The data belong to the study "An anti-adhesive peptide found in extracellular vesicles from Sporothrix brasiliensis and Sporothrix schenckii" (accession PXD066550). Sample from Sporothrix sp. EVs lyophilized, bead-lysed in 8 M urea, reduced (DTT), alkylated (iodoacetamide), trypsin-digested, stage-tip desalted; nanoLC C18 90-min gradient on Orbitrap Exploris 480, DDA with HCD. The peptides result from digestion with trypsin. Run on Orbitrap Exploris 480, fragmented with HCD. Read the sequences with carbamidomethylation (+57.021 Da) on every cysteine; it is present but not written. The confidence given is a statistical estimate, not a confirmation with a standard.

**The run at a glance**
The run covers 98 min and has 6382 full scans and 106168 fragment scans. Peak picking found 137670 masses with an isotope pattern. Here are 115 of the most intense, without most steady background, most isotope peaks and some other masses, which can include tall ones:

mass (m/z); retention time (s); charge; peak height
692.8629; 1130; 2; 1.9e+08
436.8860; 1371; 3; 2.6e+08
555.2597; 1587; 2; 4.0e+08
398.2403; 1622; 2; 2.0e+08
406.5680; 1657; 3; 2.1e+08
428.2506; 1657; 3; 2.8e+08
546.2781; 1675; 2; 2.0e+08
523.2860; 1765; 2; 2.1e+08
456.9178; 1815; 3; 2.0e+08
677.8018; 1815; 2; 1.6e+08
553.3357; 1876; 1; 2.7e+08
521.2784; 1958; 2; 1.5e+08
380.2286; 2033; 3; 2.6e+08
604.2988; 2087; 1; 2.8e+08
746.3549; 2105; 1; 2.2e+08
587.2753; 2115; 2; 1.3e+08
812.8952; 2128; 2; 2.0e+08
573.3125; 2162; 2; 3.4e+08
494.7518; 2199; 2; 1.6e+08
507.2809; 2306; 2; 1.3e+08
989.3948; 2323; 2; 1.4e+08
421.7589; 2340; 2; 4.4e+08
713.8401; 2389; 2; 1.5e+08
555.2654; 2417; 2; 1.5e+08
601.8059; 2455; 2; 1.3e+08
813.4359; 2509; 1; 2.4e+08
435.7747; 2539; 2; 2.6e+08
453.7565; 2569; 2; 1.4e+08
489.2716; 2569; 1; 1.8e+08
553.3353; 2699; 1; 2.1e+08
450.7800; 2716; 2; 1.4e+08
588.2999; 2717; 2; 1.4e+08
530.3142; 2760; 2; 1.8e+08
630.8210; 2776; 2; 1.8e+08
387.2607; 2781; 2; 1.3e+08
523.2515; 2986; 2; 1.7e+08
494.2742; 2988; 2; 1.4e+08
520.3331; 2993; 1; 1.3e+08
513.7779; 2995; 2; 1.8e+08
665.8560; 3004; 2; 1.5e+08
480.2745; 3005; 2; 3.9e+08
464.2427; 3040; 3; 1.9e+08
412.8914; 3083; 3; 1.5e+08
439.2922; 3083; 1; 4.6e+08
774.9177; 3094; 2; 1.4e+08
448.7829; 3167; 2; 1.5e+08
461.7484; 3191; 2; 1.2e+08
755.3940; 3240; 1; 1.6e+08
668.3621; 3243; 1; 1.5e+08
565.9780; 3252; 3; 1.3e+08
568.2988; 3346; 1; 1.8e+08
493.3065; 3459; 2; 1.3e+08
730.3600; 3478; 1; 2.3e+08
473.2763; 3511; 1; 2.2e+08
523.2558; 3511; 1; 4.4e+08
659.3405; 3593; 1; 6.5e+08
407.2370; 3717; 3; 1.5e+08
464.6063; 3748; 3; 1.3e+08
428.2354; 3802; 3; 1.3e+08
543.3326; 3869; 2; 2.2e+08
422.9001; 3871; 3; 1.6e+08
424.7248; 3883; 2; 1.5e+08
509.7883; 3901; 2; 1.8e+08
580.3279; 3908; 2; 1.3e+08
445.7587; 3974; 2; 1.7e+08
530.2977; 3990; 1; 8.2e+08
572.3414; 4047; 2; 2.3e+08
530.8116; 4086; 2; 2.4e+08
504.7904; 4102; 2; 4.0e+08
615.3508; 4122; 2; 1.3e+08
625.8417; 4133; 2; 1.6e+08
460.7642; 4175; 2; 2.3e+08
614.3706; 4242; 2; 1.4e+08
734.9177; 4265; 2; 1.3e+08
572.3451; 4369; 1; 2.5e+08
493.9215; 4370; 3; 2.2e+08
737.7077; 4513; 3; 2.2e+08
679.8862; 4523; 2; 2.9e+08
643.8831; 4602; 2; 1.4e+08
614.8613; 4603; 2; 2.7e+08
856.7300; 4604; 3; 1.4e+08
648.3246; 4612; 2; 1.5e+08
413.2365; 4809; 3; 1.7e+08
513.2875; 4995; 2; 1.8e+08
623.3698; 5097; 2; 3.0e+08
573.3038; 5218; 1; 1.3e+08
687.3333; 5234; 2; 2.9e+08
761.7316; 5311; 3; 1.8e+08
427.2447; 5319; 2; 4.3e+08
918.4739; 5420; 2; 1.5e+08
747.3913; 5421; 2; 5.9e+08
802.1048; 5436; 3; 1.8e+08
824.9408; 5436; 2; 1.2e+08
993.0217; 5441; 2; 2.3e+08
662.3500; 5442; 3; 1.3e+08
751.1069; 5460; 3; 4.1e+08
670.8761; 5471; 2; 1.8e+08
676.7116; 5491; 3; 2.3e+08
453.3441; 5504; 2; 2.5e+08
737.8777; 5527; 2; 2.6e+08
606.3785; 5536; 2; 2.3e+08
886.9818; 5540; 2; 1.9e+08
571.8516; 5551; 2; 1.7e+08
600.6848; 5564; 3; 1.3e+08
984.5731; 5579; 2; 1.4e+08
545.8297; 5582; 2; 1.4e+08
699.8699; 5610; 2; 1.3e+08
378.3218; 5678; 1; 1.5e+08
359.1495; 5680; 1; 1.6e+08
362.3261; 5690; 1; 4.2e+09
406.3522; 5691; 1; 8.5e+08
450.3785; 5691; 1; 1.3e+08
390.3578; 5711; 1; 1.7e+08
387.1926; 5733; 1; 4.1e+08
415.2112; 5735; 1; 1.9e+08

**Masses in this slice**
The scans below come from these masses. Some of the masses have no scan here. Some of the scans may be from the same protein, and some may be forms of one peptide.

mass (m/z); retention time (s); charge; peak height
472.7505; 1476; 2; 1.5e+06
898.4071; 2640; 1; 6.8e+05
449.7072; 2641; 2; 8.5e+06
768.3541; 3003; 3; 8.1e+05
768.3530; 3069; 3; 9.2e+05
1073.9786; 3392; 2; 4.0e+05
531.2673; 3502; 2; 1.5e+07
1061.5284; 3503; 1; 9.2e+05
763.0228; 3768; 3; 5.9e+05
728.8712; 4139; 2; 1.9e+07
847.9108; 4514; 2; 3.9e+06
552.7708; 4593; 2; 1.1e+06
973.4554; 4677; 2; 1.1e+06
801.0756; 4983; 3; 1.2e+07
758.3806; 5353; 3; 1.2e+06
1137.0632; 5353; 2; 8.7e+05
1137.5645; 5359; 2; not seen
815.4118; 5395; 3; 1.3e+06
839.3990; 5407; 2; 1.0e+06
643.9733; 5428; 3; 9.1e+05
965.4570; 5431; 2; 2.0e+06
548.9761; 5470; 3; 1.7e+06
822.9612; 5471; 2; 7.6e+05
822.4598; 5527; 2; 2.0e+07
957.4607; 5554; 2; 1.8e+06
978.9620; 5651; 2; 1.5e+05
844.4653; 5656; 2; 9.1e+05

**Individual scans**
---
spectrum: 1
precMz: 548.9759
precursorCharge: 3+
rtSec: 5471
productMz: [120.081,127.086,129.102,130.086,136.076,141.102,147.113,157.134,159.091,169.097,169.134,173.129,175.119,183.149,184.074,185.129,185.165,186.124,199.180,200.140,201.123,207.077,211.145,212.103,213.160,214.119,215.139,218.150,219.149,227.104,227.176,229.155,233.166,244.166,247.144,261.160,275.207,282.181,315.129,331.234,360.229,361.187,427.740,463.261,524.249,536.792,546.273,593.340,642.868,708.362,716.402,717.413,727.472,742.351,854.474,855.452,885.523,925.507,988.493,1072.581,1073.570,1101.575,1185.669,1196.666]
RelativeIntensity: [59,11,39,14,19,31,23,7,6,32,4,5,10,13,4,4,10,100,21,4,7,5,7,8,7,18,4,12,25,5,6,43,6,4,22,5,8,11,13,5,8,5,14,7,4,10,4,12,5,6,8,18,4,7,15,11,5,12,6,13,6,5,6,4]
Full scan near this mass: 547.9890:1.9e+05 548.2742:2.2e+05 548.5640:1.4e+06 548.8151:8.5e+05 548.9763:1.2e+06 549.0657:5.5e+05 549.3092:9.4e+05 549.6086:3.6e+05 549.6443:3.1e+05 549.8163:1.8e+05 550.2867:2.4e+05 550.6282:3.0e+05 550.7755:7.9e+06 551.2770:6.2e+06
Leading candidate: NVFVIFAHGSEILAK - confident, 99%
Source protein: V-type proton ATPase subunit a (VPH1, A0ABP0AWR9, Sporothrix eucalyptigena)
Interpreted peaks: 147.113 [y1], 218.150 [y2], 331.234 [y3], 717.413 [y7], 854.474 [y8], 427.740 [y8++], 925.507 [y9], 463.261 [y9++], 1072.581 [y10], 1185.669 [y11], 593.340 [y11++], 642.868 [y12++], 716.402 [y13++], 214.119 [b2], 361.187 [b3], 129.102 [y1-H2O], 130.086 [y1-NH3], 200.140 [y2-H2O], 201.123 [y2-NH3], 186.124 [a2], 157.134 [LA-CO internal], 185.129 [LA internal], 185.165 [VI-CO internal], 199.180 [IL-CO internal], 213.160 [VI internal], 219.149 [VF-CO internal], 227.176 [IL internal], 233.166 [IF-CO internal], 247.144 [VF internal], 261.160 [IF internal], 360.229 [FVI internal], 120.081 [Imm-F]

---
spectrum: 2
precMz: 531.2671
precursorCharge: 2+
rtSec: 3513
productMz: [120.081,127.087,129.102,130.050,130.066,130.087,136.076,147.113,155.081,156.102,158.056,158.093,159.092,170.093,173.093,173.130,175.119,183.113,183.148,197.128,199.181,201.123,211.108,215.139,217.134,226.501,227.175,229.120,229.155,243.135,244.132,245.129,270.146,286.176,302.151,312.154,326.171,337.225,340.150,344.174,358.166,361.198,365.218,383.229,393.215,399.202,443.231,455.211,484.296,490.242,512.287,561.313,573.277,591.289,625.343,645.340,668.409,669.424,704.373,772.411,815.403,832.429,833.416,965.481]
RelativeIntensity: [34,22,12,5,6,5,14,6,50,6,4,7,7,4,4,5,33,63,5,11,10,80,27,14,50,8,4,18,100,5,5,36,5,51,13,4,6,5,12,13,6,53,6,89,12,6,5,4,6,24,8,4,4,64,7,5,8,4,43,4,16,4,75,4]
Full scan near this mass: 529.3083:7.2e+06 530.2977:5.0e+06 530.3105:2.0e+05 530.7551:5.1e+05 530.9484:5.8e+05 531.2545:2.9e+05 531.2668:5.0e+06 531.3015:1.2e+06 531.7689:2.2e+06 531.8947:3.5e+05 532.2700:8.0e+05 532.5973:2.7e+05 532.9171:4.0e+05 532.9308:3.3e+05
Leading candidate: EVELTEWR - confident, 99%
Source protein: V-type proton ATPase subunit a (VPH1, A0ABP0AWR9, Sporothrix eucalyptigena)
Interpreted peaks: 175.119 [y1], 361.198 [y2], 490.242 [y3], 591.289 [y4], 704.373 [y5], 833.416 [y6], 229.120 [b2], 158.093 [y1-NH3], 344.174 [y2-NH3], 573.277 [y4-H2O], 815.403 [y6-H2O], 211.108 [b2-H2O], 340.150 [b3-H2O], 201.123 [a2], 159.092 [Imm-W]

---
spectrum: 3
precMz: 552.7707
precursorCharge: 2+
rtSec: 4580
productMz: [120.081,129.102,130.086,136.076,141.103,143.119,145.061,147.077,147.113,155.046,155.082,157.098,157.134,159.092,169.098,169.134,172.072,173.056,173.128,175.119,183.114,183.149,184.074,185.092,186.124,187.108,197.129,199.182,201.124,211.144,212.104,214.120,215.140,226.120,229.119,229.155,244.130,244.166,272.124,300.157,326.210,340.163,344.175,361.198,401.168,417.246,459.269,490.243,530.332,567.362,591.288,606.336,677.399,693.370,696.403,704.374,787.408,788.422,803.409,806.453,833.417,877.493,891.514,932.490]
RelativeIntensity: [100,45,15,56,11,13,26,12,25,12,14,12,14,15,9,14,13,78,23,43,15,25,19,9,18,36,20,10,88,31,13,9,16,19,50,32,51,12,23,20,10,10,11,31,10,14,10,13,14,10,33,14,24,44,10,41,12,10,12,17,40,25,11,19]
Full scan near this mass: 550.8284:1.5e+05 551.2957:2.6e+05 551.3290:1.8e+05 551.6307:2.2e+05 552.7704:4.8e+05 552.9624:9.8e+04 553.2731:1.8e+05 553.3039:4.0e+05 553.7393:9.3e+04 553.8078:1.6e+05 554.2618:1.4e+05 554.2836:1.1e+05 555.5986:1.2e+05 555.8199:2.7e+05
Relative to scan 2, this peptide measures about 43.01 Da heavier. Recurring here: scan 2's y1, y2, y3, y4, y5 and y6. Shifted by that mass: scan 2's b2 to 272.124.
Leading candidate: (+43.01)-EVELTEWR - probable, 90%
Source protein: V-type proton ATPase subunit a (VPH1, A0ABP0AWR9, Sporothrix eucalyptigena)
Interpreted peaks: 175.119 [y1], 361.198 [y2], 490.243 [y3], 591.288 [y4], 704.374 [y5], 833.417 [y6], 932.490 [y7], 173.056 [b1], 272.124 [b2], 401.168 [b3], 344.175 [y2-NH3], 145.061 [a1], 244.130 [a2], 159.092 [Imm-W]

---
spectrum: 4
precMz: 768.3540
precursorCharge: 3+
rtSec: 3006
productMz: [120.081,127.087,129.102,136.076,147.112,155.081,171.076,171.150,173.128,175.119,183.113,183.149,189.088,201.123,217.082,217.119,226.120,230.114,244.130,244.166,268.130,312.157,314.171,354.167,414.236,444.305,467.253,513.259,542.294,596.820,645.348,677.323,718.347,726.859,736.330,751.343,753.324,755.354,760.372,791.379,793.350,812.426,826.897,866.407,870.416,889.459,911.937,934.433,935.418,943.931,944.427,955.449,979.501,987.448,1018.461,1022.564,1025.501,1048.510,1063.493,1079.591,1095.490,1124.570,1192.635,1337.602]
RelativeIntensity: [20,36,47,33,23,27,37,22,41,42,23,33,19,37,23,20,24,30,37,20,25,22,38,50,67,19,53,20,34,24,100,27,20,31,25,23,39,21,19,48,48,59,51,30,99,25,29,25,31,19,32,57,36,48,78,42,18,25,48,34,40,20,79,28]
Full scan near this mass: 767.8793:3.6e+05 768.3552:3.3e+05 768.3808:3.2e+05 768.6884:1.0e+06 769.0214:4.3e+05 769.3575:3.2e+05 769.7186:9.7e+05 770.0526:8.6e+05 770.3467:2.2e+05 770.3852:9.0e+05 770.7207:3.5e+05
Leading candidate: ISESM(+15.99)SAEVYSVDENSDLRR - confident, 99%
Source protein: V-type proton ATPase subunit a (VPH1, A0ABP0AWR9, Sporothrix eucalyptigena)
Interpreted peaks: 175.119 [y1], 444.305 [y3], 889.459 [y7], 677.323 [y11++], 726.859 [y12++], 791.379 [y13++], 826.897 [y14++], 870.416 [y15++], 943.931 [y16++], 987.448 [y17++], 1095.490 [y19++], 201.123 [b2], 718.347 [y12-NH3++], 911.937 [y16-CH4SO++], 935.418 [y16-NH3++], 955.449 [y17-CH4SO++], 1063.493 [y19-CH4SO++], 183.113 [b2-H2O], 312.157 [b3-H2O], 173.128 [a2], 136.076 [Imm-Y], 944.427 [y16++ 13C]

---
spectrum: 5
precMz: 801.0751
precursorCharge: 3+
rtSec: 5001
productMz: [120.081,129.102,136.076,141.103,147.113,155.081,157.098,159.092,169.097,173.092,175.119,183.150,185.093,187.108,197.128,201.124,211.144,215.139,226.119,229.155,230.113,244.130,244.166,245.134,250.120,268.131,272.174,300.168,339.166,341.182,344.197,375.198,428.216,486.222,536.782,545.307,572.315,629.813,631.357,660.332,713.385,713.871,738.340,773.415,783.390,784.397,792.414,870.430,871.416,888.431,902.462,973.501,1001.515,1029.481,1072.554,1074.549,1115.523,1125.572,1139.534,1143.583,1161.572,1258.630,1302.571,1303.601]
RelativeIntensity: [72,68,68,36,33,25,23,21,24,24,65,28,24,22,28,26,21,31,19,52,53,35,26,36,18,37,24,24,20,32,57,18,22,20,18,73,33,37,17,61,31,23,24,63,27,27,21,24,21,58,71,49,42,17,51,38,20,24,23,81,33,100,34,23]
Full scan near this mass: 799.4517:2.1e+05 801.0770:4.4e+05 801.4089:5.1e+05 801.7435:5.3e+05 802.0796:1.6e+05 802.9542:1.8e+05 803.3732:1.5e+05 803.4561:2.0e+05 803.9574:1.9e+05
Leading candidate: KLDLDSESLAAPSTAEIDGLAER - confident, 99%
Source protein: V-type proton ATPase subunit a (VPH1, A0ABP0AWR9, Sporothrix eucalyptigena)
Interpreted peaks: 175.119 [y1], 375.198 [y3], 545.307 [y5], 660.332 [y6], 773.415 [y7], 902.462 [y8], 973.501 [y9], 1074.549 [y10], 1161.572 [y11], 1258.630 [y12], 629.813 [y12++], 888.431 [b8], 1001.515 [b9], 1072.554 [b10], 536.782 [b10++], 1143.583 [b11], 792.414 [y16-NH3++], 783.390 [b7-H2O], 870.430 [b8-H2O], 871.416 [b8-NH3], 1125.572 [b11-H2O], 141.103 [AP-CO internal], 155.081 [TA-H2O internal], 157.098 [PS-CO internal], 169.097 [AP internal], 173.092 [TA internal], 185.093 [PS internal], 201.124 [SL internal], 486.222 [PSTAE internal], 784.397 [b7-H2O 13C]

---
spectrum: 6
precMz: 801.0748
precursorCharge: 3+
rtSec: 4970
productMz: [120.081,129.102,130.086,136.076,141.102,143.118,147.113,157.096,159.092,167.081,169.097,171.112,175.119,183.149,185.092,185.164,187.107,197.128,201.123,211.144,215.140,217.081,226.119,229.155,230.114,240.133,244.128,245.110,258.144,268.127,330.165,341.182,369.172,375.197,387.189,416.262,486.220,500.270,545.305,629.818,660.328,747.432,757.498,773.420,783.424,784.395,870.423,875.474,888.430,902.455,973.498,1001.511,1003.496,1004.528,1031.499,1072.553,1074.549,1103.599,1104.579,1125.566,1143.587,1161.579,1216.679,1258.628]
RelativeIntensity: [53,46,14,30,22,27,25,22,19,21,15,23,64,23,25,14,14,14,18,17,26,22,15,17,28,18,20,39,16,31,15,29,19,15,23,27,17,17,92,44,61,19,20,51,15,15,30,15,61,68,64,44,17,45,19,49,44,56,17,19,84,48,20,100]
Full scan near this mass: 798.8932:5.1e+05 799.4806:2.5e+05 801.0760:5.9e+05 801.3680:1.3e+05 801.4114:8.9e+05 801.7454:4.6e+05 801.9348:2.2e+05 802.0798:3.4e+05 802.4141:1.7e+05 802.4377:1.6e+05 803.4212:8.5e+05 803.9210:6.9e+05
Same precursor as scan 5. The peaks in common include that scan's y6, y7, y8, y9, y10, y11, y12 and y12++.
Leading candidate: KLDLDSESLAAPSTAEIDGLAER - confident, 99%
Source protein: V-type proton ATPase subunit a (VPH1, A0ABP0AWR9, Sporothrix eucalyptigena)
Interpreted peaks: 175.119 [y1], 375.197 [y3], 545.305 [y5], 660.328 [y6], 773.420 [y7], 902.455 [y8], 973.498 [y9], 1074.549 [y10], 1161.579 [y11], 1258.628 [y12], 629.818 [y12++], 888.430 [b8], 1001.511 [b9], 1072.553 [b10], 1143.587 [b11], 870.423 [b8-H2O], 1125.566 [b11-H2O], 141.102 [AP-CO internal], 143.118 [GL-CO internal], 157.096 [PS-CO internal], 167.081 [PS-H2O internal], 169.097 [AP internal], 171.112 [GL internal], 185.092 [PS internal], 201.123 [SL internal], 217.081 [SE internal], 240.133 [AAP internal], 330.165 [ESL internal], 486.220 [PSTAE internal]

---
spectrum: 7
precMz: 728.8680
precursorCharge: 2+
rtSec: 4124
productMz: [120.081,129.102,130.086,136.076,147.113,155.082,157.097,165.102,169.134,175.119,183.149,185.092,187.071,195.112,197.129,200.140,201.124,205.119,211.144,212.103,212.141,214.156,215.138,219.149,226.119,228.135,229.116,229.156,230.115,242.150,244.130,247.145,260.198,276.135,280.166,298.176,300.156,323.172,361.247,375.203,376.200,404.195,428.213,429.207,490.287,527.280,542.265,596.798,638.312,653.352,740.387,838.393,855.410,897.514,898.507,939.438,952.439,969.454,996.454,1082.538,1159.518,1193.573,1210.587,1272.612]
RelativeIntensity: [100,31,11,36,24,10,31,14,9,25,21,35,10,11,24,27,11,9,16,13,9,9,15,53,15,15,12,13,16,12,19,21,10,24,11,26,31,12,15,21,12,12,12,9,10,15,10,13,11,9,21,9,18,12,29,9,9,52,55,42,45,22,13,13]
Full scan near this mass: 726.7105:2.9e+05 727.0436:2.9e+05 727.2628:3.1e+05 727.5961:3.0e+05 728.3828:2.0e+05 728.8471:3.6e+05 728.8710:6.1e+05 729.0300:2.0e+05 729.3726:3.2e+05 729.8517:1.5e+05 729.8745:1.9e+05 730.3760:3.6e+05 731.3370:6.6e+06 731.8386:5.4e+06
Leading candidate: VFQLNDSYETLK - confident, 99%
Source protein: V-type proton ATPase subunit a (VPH1, A0ABP0AWR9, Sporothrix eucalyptigena)
Interpreted peaks: 147.113 [y1], 260.198 [y2], 361.247 [y3], 490.287 [y4], 653.352 [y5], 740.387 [y6], 855.410 [y7], 428.213 [y7++], 969.454 [y8], 1082.538 [y9], 1210.587 [y10], 247.145 [b2], 375.203 [b3], 129.102 [y1-H2O], 130.086 [y1-NH3], 838.393 [y7-NH3], 952.439 [y8-NH3], 1193.573 [y10-NH3], 596.798 [y10-H2O++], 219.149 [a2], 197.129 [TL-H2O internal], 200.140 [LN-CO internal], 214.156 [QL-CO internal], 215.138 [TL internal], 228.135 [LN internal], 242.150 [QL internal], 276.135 [FQ internal], 120.081 [Imm-F], 136.076 [Imm-Y]

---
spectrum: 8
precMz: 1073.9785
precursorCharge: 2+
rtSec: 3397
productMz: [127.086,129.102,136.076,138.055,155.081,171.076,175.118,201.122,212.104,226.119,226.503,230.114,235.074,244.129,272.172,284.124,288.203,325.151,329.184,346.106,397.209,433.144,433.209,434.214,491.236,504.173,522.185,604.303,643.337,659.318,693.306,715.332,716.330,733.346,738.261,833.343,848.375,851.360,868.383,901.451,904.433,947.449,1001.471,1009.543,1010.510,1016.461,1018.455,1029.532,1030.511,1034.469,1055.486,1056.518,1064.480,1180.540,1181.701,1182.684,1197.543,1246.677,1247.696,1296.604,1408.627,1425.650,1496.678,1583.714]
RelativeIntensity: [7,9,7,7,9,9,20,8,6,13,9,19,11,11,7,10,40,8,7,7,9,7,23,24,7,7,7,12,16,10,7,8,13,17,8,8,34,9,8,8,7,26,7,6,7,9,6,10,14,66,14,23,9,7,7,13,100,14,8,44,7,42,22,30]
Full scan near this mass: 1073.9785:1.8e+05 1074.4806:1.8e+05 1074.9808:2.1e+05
Against scan 4, the neutral mass is about 156.10 Da lighter. Recurring here: scan 4's b2 and y1. Moved by the same mass: that scan's y3 to 288.203 (y2 here), y7 to 733.346 (y6 here).
Leading candidate: ISESM(+15.99)SAEVYSVDENSDLR - confident, 99%
Source protein: V-type proton ATPase subunit a (VPH1, A0ABP0AWR9, Sporothrix eucalyptigena)
Interpreted peaks: 175.118 [y1], 288.203 [y2], 604.303 [y5], 733.346 [y6], 848.375 [y7], 947.449 [y8], 1034.469 [y9], 1197.543 [y10], 1296.604 [y11], 1425.650 [y12], 1496.678 [y13], 1583.714 [y14], 201.122 [b2], 715.332 [y6-H2O], 716.330 [y6-NH3], 1016.461 [y9-H2O], 1408.627 [y12-NH3], 833.343 [b8-H2O], 235.074 [SM(+15.99) internal], 136.076 [Imm-Y]

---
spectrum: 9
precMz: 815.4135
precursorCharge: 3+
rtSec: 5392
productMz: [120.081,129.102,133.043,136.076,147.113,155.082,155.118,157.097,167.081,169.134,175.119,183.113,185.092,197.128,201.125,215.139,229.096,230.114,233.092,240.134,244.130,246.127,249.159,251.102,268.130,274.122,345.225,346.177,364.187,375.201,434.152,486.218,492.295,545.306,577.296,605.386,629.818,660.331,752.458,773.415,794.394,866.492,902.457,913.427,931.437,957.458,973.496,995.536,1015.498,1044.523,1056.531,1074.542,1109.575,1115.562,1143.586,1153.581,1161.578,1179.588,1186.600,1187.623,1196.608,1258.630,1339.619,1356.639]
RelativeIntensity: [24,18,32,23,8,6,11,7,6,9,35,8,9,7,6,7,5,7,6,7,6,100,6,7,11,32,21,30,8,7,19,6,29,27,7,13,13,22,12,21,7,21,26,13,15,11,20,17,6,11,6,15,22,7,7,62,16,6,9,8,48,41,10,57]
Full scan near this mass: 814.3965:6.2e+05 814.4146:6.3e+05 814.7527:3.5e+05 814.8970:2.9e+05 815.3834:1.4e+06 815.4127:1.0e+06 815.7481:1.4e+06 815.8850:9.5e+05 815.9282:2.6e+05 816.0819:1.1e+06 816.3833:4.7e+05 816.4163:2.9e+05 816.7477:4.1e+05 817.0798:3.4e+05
Relative to scan 5, this peptide measures about 43.02 Da heavier. Recurring here: that scan's y6, y7, y8, y9, y10, y11, y12 and y12++. Moved by the same mass: scan 5's b8 to 931.437, b9 to 1044.523, b10 to 1115.562, b11 to 1186.600.
Leading candidate: (+43.01)-KLDLDSESLAAPSTAEIDGLAER - possible, 50% / something else - possible, 50%
Source protein: V-type proton ATPase subunit a (VPH1, A0ABP0AWR9, Sporothrix eucalyptigena), if the peptide is right
Interpreted peaks: 175.119 [y1], 375.201 [y3], 545.306 [y5], 660.331 [y6], 773.415 [y7], 902.457 [y8], 973.496 [y9], 1074.542 [y10], 1161.578 [y11], 1258.630 [y12], 629.818 [y12++], 931.437 [b8], 1044.523 [b9], 1115.562 [b10], 1186.600 [b11], 1056.531 [y10-H2O], 957.458 [y19-H2O++], 913.427 [b8-H2O], 240.134 [AAP internal], 486.218 [PSTAE internal]

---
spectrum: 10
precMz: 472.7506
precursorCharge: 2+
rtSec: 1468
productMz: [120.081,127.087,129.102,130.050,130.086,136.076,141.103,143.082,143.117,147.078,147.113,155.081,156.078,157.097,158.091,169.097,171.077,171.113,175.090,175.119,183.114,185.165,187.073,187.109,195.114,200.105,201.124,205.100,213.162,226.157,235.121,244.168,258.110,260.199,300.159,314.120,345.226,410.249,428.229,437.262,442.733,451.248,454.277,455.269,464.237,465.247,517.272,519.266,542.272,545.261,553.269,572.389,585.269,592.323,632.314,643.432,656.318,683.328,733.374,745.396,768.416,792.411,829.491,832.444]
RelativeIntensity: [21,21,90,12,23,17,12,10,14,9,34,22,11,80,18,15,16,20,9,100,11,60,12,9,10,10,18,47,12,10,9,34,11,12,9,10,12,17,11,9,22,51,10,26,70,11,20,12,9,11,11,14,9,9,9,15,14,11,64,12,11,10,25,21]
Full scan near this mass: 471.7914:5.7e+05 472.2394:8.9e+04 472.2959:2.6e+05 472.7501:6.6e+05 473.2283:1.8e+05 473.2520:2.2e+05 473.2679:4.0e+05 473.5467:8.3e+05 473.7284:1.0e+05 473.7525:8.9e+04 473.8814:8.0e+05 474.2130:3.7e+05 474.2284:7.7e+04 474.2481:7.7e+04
Leading candidate: (+43.01)-RLDNVER - likely, 80% / something else - unlikely, 20%
Source protein: V-type proton ATPase subunit a (VPH1, A0ABP0AWR9, Sporothrix eucalyptigena), if the peptide is right
Interpreted peaks: 175.119 [y1], 517.272 [y4], 632.314 [y5], 745.396 [y6], 428.229 [b3], 542.272 [b4], 158.091 [y1-NH3], 464.237 [parent-NH3++]

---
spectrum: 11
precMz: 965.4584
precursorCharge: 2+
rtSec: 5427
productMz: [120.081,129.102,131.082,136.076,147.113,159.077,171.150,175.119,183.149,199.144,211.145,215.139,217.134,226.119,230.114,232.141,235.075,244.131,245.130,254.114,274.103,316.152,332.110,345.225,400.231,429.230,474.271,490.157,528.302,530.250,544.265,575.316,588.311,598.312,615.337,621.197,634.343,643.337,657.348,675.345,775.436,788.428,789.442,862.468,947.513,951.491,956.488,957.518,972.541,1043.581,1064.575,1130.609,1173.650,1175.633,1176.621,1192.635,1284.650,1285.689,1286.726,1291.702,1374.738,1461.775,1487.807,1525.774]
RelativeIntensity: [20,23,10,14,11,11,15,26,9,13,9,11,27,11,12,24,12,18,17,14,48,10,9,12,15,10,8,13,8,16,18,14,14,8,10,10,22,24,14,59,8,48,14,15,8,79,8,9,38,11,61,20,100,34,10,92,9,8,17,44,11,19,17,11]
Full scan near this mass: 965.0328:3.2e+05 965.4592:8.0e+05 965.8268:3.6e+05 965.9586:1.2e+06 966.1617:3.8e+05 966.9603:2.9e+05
Leading candidate: SADMSM(+15.99)VQLYISNEIGR - probable, 90% / SADM(+15.99)SMVQLYISNEIGR - unlikely, 5%
Source protein: V-type proton ATPase subunit a (VPH1, A0ABP0AWR9, Sporothrix eucalyptigena)
Interpreted peaks under the best match: 175.119 [y1], 232.141 [y2], 345.225 [y3], 474.271 [y4], 588.311 [y5], 675.345 [y6], 788.428 [y7], 951.491 [y8], 1064.575 [y9], 1192.635 [y10], 1291.702 [y11], 1525.774 [y13], 159.077 [b2], 274.103 [b3], 1374.738 [y12-CH4SO], 1461.775 [y13-CH4SO], 621.197 [b6-H2O], 131.082 [a2], 235.075 [SM(+15.99) internal], 136.076 [Imm-Y]

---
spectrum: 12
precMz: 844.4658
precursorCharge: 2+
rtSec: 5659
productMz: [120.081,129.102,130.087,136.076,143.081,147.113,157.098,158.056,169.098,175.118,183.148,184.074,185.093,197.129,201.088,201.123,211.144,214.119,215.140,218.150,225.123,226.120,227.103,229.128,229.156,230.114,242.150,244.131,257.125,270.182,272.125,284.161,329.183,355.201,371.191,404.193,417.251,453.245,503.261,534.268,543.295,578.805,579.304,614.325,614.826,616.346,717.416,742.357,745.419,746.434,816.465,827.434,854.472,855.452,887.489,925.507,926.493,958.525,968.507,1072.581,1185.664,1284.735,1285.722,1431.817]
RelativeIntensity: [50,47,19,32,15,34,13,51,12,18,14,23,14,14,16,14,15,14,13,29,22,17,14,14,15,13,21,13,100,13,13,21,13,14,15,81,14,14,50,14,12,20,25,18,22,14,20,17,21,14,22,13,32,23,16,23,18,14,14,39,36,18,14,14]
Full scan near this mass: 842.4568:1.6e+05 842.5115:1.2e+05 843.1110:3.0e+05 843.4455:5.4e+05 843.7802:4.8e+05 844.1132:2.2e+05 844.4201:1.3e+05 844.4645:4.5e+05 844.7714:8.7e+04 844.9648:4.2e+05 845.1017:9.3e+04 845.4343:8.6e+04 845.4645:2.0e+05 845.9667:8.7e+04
Compared with scan 1, the neutral mass is about 43.01 Da heavier. Recurring here: scan 1's y1, y2, y7, y8, y9, y10 and y11. Moved by the same mass: scan 1's b2 to 257.125, b3 to 404.193.
Leading candidate: (+43.01)-NVFVIFAHGSEILAK - probable, 90%
Source protein: V-type proton ATPase subunit a (VPH1, A0ABP0AWR9, Sporothrix eucalyptigena)
Interpreted peaks: 147.113 [y1], 218.150 [y2], 717.416 [y7], 854.472 [y8], 925.507 [y9], 1072.581 [y10], 1185.664 [y11], 1284.735 [y12], 158.056 [b1], 257.125 [b2], 404.193 [b3], 503.261 [b4], 616.346 [b5], 129.102 [y1-H2O], 130.087 [y1-NH3], 201.123 [y2-NH3], 229.128 [a2], 120.081 [Imm-F]

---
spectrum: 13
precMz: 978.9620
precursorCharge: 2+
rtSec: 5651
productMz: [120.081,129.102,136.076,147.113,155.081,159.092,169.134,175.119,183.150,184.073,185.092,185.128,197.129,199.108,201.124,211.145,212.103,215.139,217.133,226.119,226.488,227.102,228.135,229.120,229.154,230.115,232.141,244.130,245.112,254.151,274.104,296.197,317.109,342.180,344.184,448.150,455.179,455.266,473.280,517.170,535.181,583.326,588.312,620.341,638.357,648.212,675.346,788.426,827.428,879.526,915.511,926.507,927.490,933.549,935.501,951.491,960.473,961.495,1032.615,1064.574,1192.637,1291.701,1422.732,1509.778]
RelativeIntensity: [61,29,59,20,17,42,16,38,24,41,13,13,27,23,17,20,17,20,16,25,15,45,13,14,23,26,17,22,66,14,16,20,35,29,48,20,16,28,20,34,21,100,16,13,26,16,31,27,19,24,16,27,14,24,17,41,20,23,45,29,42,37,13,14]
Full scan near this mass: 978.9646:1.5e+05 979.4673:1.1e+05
Relative to scan 11, the neutral mass is about 27.01 Da heavier. The peaks in common include that scan's y2, y5, y6, y7, y8, y9, y10 and y11.
Leading candidate: (+43.01)-SADMSMVQLYISNEIGR - probable, 90%
Source protein: V-type proton ATPase subunit a (VPH1, A0ABP0AWR9, Sporothrix eucalyptigena)
Interpreted peaks: 175.119 [y1], 232.141 [y2], 588.312 [y5], 675.346 [y6], 788.426 [y7], 951.491 [y8], 1064.574 [y9], 1192.637 [y10], 1291.701 [y11], 1422.732 [y12], 1509.778 [y13], 317.109 [b3], 448.150 [b4], 535.181 [b5], 184.073 [b2-H2O], 517.170 [b5-H2O], 648.212 [b6-H2O], 136.076 [Imm-Y]

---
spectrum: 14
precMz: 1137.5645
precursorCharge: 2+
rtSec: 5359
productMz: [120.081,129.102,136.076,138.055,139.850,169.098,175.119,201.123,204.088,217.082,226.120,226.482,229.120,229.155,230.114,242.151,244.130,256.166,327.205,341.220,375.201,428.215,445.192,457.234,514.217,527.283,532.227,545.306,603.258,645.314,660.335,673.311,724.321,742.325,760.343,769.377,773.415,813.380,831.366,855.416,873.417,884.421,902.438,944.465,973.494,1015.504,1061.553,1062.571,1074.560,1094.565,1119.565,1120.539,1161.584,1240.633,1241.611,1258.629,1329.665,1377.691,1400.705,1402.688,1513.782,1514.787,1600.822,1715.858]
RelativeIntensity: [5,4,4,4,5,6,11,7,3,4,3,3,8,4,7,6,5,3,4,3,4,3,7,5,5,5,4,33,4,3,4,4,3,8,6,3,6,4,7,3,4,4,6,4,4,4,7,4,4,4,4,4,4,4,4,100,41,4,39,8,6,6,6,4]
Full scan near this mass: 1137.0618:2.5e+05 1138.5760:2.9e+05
Leading candidate: LDLDSESLAAPSTAEIDGLAER via the M+1 peak - confident, 99%
Source protein: V-type proton ATPase subunit a (VPH1, A0ABP0AWR9, Sporothrix eucalyptigena)
Interpreted peaks: 175.119 [y1], 375.201 [y3], 545.306 [y5], 660.335 [y6], 773.415 [y7], 973.494 [y9], 1074.560 [y10], 1161.584 [y11], 1258.629 [y12], 1329.665 [y13], 1400.705 [y14], 1513.782 [y15], 1600.822 [y16], 229.120 [b2], 457.234 [b4], 673.311 [b6], 760.343 [b7], 873.417 [b8], 944.465 [b9], 1015.504 [b10], 1240.633 [y12-H2O], 1241.611 [y12-NH3], 742.325 [b7-H2O], 855.416 [b8-H2O], 201.123 [a2], 645.314 [a6], 169.098 [AP internal], 217.082 [SE internal], 242.151 [GLA internal], 256.166 [LAA internal], 445.192 [LDSE internal], 1514.787 [y15 13C]

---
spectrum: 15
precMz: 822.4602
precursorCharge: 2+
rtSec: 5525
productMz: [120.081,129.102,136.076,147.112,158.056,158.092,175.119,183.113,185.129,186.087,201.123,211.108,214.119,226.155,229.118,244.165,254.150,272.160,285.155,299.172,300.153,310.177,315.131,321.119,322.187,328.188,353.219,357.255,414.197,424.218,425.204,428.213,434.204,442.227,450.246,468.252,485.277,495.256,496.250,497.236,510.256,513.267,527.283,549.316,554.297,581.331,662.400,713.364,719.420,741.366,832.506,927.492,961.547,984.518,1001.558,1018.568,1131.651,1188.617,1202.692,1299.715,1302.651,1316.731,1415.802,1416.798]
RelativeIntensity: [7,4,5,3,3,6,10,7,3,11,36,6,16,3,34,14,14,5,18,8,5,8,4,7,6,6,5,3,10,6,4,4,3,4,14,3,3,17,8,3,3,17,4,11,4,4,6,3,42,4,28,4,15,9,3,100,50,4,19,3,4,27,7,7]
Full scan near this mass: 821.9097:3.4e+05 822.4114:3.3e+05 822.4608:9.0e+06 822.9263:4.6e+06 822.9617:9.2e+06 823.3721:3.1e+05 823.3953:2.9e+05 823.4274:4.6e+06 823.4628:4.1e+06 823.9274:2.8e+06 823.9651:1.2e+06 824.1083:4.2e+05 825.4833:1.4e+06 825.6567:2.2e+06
Leading candidate: unassigned

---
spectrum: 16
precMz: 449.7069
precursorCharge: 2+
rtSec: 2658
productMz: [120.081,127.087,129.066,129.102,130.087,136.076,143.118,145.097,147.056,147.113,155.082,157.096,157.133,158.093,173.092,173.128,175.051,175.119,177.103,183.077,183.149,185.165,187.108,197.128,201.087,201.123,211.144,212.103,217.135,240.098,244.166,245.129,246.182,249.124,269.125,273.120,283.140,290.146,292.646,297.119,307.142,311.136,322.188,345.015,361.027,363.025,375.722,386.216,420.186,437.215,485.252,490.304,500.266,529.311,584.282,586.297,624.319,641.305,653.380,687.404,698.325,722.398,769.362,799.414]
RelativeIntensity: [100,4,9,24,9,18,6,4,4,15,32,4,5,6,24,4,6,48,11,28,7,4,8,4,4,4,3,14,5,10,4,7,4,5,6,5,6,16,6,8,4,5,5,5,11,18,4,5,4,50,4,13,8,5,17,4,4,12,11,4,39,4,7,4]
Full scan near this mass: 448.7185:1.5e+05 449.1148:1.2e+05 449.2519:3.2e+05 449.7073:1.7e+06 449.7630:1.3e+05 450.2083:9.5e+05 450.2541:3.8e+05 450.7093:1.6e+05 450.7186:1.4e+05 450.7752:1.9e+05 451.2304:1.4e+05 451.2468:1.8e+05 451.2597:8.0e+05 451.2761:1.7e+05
Leading candidate: EAGGFFDR - confident, 99%
Source protein: V-type proton ATPase subunit a (VPH1, A0ABP0AWR9, Sporothrix eucalyptigena)
Interpreted peaks: 175.119 [y1], 290.146 [y2], 437.215 [y3], 584.282 [y4], 292.646 [y4++], 641.305 [y5], 698.325 [y6], 769.362 [y7], 201.087 [b2], 158.093 [y1-NH3], 273.120 [y2-NH3], 420.186 [y3-NH3], 183.077 [b2-H2O], 240.098 [b3-H2O], 297.119 [b4-H2O], 173.092 [a2], 129.066 [AG internal], 120.081 [Imm-F]

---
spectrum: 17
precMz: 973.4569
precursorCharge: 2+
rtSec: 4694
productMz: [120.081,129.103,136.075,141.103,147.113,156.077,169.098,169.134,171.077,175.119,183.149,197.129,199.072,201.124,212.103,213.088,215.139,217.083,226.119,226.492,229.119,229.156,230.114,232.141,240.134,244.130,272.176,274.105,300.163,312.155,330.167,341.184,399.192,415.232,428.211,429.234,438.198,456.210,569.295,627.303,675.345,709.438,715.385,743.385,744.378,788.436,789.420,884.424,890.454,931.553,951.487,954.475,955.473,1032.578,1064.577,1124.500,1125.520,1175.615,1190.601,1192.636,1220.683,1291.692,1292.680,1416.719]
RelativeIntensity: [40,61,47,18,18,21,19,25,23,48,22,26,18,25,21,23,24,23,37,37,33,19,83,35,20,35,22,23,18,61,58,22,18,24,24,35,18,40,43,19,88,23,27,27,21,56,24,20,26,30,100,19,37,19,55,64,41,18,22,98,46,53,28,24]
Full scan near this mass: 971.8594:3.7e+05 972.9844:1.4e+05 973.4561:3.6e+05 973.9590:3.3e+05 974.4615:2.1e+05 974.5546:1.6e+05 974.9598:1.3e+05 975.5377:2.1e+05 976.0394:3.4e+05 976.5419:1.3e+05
Relative to scan 11, the neutral mass is about 16.00 Da heavier. Shared peaks include that scan's y1, y2, y6, y7, y8, y9, y10 and y11.
Leading candidate: SADM(+15.99)SM(+15.99)VQLYISNEIGR - confident, 99%
Source protein: V-type proton ATPase subunit a (VPH1, A0ABP0AWR9, Sporothrix eucalyptigena)
Interpreted peaks: 175.119 [y1], 232.141 [y2], 675.345 [y6], 788.436 [y7], 951.487 [y8], 1064.577 [y9], 1192.636 [y10], 1291.692 [y11], 274.105 [b3], 1175.615 [y10-NH3], 136.075 [Imm-Y]

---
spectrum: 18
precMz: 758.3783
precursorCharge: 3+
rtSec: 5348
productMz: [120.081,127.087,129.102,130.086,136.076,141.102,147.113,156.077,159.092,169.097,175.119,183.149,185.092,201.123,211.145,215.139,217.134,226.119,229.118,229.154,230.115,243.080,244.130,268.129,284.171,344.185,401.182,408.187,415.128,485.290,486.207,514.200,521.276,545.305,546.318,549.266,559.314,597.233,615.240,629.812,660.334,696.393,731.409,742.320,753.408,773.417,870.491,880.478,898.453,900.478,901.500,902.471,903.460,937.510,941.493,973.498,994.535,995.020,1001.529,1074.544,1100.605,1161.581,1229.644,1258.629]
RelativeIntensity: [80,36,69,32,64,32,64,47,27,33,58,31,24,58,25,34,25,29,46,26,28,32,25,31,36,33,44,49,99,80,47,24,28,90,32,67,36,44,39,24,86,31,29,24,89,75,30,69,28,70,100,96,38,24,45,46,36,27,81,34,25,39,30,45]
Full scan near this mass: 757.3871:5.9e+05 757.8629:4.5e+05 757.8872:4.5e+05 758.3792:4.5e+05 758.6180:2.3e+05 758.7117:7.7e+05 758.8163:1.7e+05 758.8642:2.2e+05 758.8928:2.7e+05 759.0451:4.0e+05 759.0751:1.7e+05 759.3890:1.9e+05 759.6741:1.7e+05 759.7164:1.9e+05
Relative to scan 6, this peptide measures about 128.09 Da lighter. The peaks in common include that scan's y5, y6, y7, y9, y10, y11, y12 and y12++.
Leading candidate: LDLDSESLAAPSTAEIDGLAER - probable, 90%
Source protein: V-type proton ATPase subunit a (VPH1, A0ABP0AWR9, Sporothrix eucalyptigena)
Interpreted peaks: 175.119 [y1], 545.305 [y5], 660.334 [y6], 773.417 [y7], 973.498 [y9], 1074.544 [y10], 1161.581 [y11], 1258.629 [y12], 629.812 [y12++], 229.118 [b2], 742.320 [b7-H2O], 201.123 [a2]

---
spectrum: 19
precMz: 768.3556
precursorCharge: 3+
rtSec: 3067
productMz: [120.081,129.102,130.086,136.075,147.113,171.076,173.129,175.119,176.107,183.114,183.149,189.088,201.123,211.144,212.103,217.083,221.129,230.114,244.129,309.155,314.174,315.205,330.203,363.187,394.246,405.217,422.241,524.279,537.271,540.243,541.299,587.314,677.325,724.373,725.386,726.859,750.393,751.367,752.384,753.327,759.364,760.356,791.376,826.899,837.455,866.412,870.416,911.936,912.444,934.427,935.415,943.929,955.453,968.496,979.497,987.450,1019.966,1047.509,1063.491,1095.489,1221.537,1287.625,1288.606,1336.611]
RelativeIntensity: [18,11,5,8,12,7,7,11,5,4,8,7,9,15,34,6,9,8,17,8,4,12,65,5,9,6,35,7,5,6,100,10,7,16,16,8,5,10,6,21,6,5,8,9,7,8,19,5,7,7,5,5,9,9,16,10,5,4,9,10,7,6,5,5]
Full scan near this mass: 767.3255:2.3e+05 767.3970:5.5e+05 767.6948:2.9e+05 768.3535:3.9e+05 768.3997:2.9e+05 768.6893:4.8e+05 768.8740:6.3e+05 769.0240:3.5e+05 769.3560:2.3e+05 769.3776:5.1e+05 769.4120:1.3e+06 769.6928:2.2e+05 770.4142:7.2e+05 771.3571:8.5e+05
The same precursor as scan 4. Recurring here: that scan's y11++, y12++, y13++, y14++, y15++, y16++, y17++ and y19++.
Leading candidate: ISESM(+15.99)SAEVYSVDENSDLRR - confident, 99%
Source protein: V-type proton ATPase subunit a (VPH1, A0ABP0AWR9, Sporothrix eucalyptigena)
Interpreted peaks: 175.119 [y1], 677.325 [y11++], 726.859 [y12++], 791.376 [y13++], 826.899 [y14++], 870.416 [y15++], 943.929 [y16++], 987.450 [y17++], 1095.489 [y19++], 201.123 [b2], 1336.611 [y11-NH3], 911.936 [y16-CH4SO++], 935.415 [y16-NH3++], 955.453 [y17-CH4SO++], 1063.491 [y19-CH4SO++], 183.114 [b2-H2O], 173.129 [a2], 136.075 [Imm-Y], 912.444 [y16-CH4SO++ 13C]

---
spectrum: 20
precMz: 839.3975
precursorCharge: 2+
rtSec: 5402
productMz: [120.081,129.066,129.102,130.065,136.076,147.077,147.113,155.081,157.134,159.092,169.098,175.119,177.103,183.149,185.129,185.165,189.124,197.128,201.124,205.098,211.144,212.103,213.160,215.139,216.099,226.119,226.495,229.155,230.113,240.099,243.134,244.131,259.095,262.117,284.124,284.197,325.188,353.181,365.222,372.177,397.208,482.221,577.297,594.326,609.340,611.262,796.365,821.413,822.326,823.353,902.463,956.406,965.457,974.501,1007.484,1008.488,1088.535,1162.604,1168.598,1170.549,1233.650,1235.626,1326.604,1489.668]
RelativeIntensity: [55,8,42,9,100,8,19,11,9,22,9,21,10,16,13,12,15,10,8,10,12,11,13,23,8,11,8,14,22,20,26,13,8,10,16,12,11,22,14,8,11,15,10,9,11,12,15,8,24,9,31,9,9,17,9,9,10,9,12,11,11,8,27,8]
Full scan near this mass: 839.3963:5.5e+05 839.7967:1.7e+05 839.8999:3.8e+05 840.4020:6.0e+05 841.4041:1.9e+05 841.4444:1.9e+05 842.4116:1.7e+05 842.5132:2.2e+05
Leading candidate: (-17.03)-QQLEESEELKEYLG - probable, 90%
Source protein: a variant or close relative of V-type proton ATPase subunit a (VPH1, A0ABP0AWR9, Sporothrix eucalyptigena)
Interpreted peaks: 189.124 [y2], 240.099 [b2], 353.181 [b3], 482.221 [b4], 611.262 [b5], 1326.604 [b11], 1489.668 [b12], 212.103 [a2], 325.188 [a3], 372.177 [LEE internal], 136.076 [Imm-Y]

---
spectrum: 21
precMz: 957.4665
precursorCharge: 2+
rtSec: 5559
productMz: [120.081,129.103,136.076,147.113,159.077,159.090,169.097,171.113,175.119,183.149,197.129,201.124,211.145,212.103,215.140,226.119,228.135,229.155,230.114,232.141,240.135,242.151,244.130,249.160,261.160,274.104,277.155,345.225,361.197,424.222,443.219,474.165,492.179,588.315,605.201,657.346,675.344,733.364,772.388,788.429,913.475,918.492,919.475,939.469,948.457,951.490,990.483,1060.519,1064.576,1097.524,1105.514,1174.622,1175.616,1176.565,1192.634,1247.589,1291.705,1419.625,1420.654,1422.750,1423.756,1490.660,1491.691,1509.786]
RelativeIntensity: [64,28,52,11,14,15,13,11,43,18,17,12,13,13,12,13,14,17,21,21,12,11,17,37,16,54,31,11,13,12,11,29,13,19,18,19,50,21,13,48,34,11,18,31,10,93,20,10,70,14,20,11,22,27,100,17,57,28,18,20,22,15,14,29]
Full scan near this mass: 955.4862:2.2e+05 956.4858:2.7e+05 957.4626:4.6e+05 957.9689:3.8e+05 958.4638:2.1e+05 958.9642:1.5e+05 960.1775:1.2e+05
Compared with scan 11, this peptide measures about 15.98 Da lighter. Recurring here: that scan's y3, y5, y6, y7, y8, y9, y10 and y11. Moved by the same mass: that scan's y13 to 1509.786.
Leading candidate: SADMSMVQLYISNEIGR - probable, 90%
Source protein: V-type proton ATPase subunit a (VPH1, A0ABP0AWR9, Sporothrix eucalyptigena)
Interpreted peaks: 175.119 [y1], 232.141 [y2], 345.225 [y3], 588.315 [y5], 675.344 [y6], 788.429 [y7], 951.490 [y8], 1064.576 [y9], 1192.634 [y10], 1291.705 [y11], 1422.750 [y12], 1509.786 [y13], 159.077 [b2], 274.104 [b3], 492.179 [b5], 1174.622 [y10-H2O], 1175.616 [y10-NH3], 474.165 [b5-H2O], 948.457 [parent-H2O++], 171.113 [IG internal], 201.124 [IS internal], 228.135 [VQ internal], 242.151 [QL internal], 249.160 [LY-CO internal], 277.155 [LY internal], 136.076 [Imm-Y], 1423.756 [y12 13C]

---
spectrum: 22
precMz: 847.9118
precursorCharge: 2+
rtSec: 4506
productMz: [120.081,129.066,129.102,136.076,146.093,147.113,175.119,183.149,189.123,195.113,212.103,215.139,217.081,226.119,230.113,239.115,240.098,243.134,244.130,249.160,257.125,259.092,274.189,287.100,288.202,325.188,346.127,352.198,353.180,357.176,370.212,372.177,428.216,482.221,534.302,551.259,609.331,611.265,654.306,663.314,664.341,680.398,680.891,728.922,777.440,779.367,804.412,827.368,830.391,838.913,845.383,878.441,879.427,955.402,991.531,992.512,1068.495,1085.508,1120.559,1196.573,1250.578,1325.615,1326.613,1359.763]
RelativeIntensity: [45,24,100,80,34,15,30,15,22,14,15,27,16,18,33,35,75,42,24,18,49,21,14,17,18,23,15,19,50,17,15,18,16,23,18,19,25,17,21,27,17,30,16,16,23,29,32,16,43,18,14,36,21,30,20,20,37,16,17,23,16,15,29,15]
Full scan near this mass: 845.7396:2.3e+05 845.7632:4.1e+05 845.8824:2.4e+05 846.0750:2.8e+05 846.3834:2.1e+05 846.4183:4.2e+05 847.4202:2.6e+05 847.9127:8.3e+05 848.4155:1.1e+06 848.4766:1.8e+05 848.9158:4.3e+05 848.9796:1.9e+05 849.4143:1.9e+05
Relative to scan 20, this peptide measures about 17.03 Da heavier. The peaks in common include scan 20's y2. Shifted by that mass: that scan's b2 to 257.125, b3 to 370.212.
Leading candidate: QQLEESEELKEYLG - probable, 90%
Source protein: a variant or close relative of V-type proton ATPase subunit a (VPH1, A0ABP0AWR9, Sporothrix eucalyptigena)
Interpreted peaks: 189.123 [y2], 609.331 [y5], 1196.573 [y10], 1325.615 [y11], 663.314 [y11++], 257.125 [b2], 370.212 [b3], 654.306 [y11-H2O++], 239.115 [b2-H2O], 240.098 [b2-NH3], 352.198 [b3-H2O], 353.180 [b3-NH3], 482.221 [b4-NH3], 611.265 [b5-NH3], 955.402 [b8-H2O], 1068.495 [b9-H2O], 1326.613 [b11-NH3], 838.913 [parent-H2O++], 346.127 [EES internal], 372.177 [LEE internal], 136.076 [Imm-Y]

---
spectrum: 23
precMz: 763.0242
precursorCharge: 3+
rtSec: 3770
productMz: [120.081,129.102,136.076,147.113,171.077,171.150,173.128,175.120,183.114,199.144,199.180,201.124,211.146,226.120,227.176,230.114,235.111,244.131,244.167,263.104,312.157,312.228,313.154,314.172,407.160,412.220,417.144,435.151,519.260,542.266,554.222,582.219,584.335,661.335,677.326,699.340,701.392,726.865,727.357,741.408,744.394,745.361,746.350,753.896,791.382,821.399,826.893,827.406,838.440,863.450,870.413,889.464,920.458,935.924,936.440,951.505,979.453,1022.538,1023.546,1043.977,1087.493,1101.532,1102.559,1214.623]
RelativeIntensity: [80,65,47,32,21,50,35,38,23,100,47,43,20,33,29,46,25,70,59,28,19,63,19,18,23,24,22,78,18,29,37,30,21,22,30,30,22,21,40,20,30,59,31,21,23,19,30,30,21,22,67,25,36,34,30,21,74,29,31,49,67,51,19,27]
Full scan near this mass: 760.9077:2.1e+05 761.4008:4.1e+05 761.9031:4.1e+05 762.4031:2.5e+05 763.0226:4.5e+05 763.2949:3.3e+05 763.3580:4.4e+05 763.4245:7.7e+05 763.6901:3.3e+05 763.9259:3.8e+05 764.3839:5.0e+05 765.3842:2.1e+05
Against scan 4, this peptide measures about 15.99 Da lighter. Shared peaks include that scan's b2, y1, y11++, y12++, y13++, y14++ and y15++. Shifted by that mass, divided by the ion's charge: scan 4's y17++ to 979.453, y19++ to 1087.493.
Leading candidate: ISESMSAEVYSVDENSDLRR - confident, 99%
Source protein: V-type proton ATPase subunit a (VPH1, A0ABP0AWR9, Sporothrix eucalyptigena)
Interpreted peaks: 175.120 [y1], 677.326 [y11++], 726.865 [y12++], 791.382 [y13++], 826.893 [y14++], 870.413 [y15++], 979.453 [y17++], 1043.977 [y18++], 1087.493 [y19++], 201.124 [b2], 183.114 [b2-H2O], 312.157 [b3-H2O], 173.128 [a2], 136.076 [Imm-Y]

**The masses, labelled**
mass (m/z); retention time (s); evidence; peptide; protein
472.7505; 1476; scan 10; (+43.01)-RLDNVER (uncertain); VPH1, if the peptide is right
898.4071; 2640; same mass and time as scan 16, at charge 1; EAGGFFDR; VPH1
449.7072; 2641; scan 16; EAGGFFDR; VPH1
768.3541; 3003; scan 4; ISESM(+15.99)SAEVYSVDENSDLRR; VPH1
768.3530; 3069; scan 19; ISESM(+15.99)SAEVYSVDENSDLRR; VPH1
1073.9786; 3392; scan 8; ISESM(+15.99)SAEVYSVDENSDLR; VPH1
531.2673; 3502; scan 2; EVELTEWR; VPH1
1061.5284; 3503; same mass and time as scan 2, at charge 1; EVELTEWR; VPH1
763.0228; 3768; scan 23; ISESMSAEVYSVDENSDLRR; VPH1
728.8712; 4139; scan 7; VFQLNDSYETLK; VPH1
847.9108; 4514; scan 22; QQLEESEELKEYLG; a variant or close relative of VPH1
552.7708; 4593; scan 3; (+43.01)-EVELTEWR; VPH1
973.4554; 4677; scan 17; SADM(+15.99)SM(+15.99)VQLYISNEIGR; VPH1
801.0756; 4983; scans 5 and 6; KLDLDSESLAAPSTAEIDGLAER; VPH1
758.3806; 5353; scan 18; LDLDSESLAAPSTAEIDGLAER; VPH1
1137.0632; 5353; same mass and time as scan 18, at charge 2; LDLDSESLAAPSTAEIDGLAER; VPH1
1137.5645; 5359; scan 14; LDLDSESLAAPSTAEIDGLAER via the M+1 peak; VPH1
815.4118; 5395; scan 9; (+43.01)-KLDLDSESLAAPSTAEIDGLAER (uncertain); VPH1, if the peptide is right
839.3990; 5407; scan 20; (-17.03)-QQLEESEELKEYLG; a variant or close relative of VPH1
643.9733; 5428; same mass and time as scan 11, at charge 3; SADMSM(+15.99)VQLYISNEIGR (site uncertain); VPH1
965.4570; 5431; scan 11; SADMSM(+15.99)VQLYISNEIGR (site uncertain); VPH1
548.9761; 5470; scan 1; NVFVIFAHGSEILAK; VPH1
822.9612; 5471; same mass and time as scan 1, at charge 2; NVFVIFAHGSEILAK; VPH1
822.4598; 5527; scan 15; unknown; -
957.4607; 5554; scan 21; SADMSMVQLYISNEIGR; VPH1
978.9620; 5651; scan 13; (+43.01)-SADMSMVQLYISNEIGR; VPH1
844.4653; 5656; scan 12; (+43.01)-NVFVIFAHGSEILAK; VPH1

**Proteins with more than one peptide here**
- Scans 1, 2, 3, 4, 5, 6, 7, 8, 11, 12, 13, 14, 16, 17, 18, 19, 20, 21, 22 and 23: 10 peptides of V-type proton ATPase subunit a (VPH1, A0ABP0AWR9, Sporothrix eucalyptigena) or of its close relatives. Scans 9 and 10 may belong here too.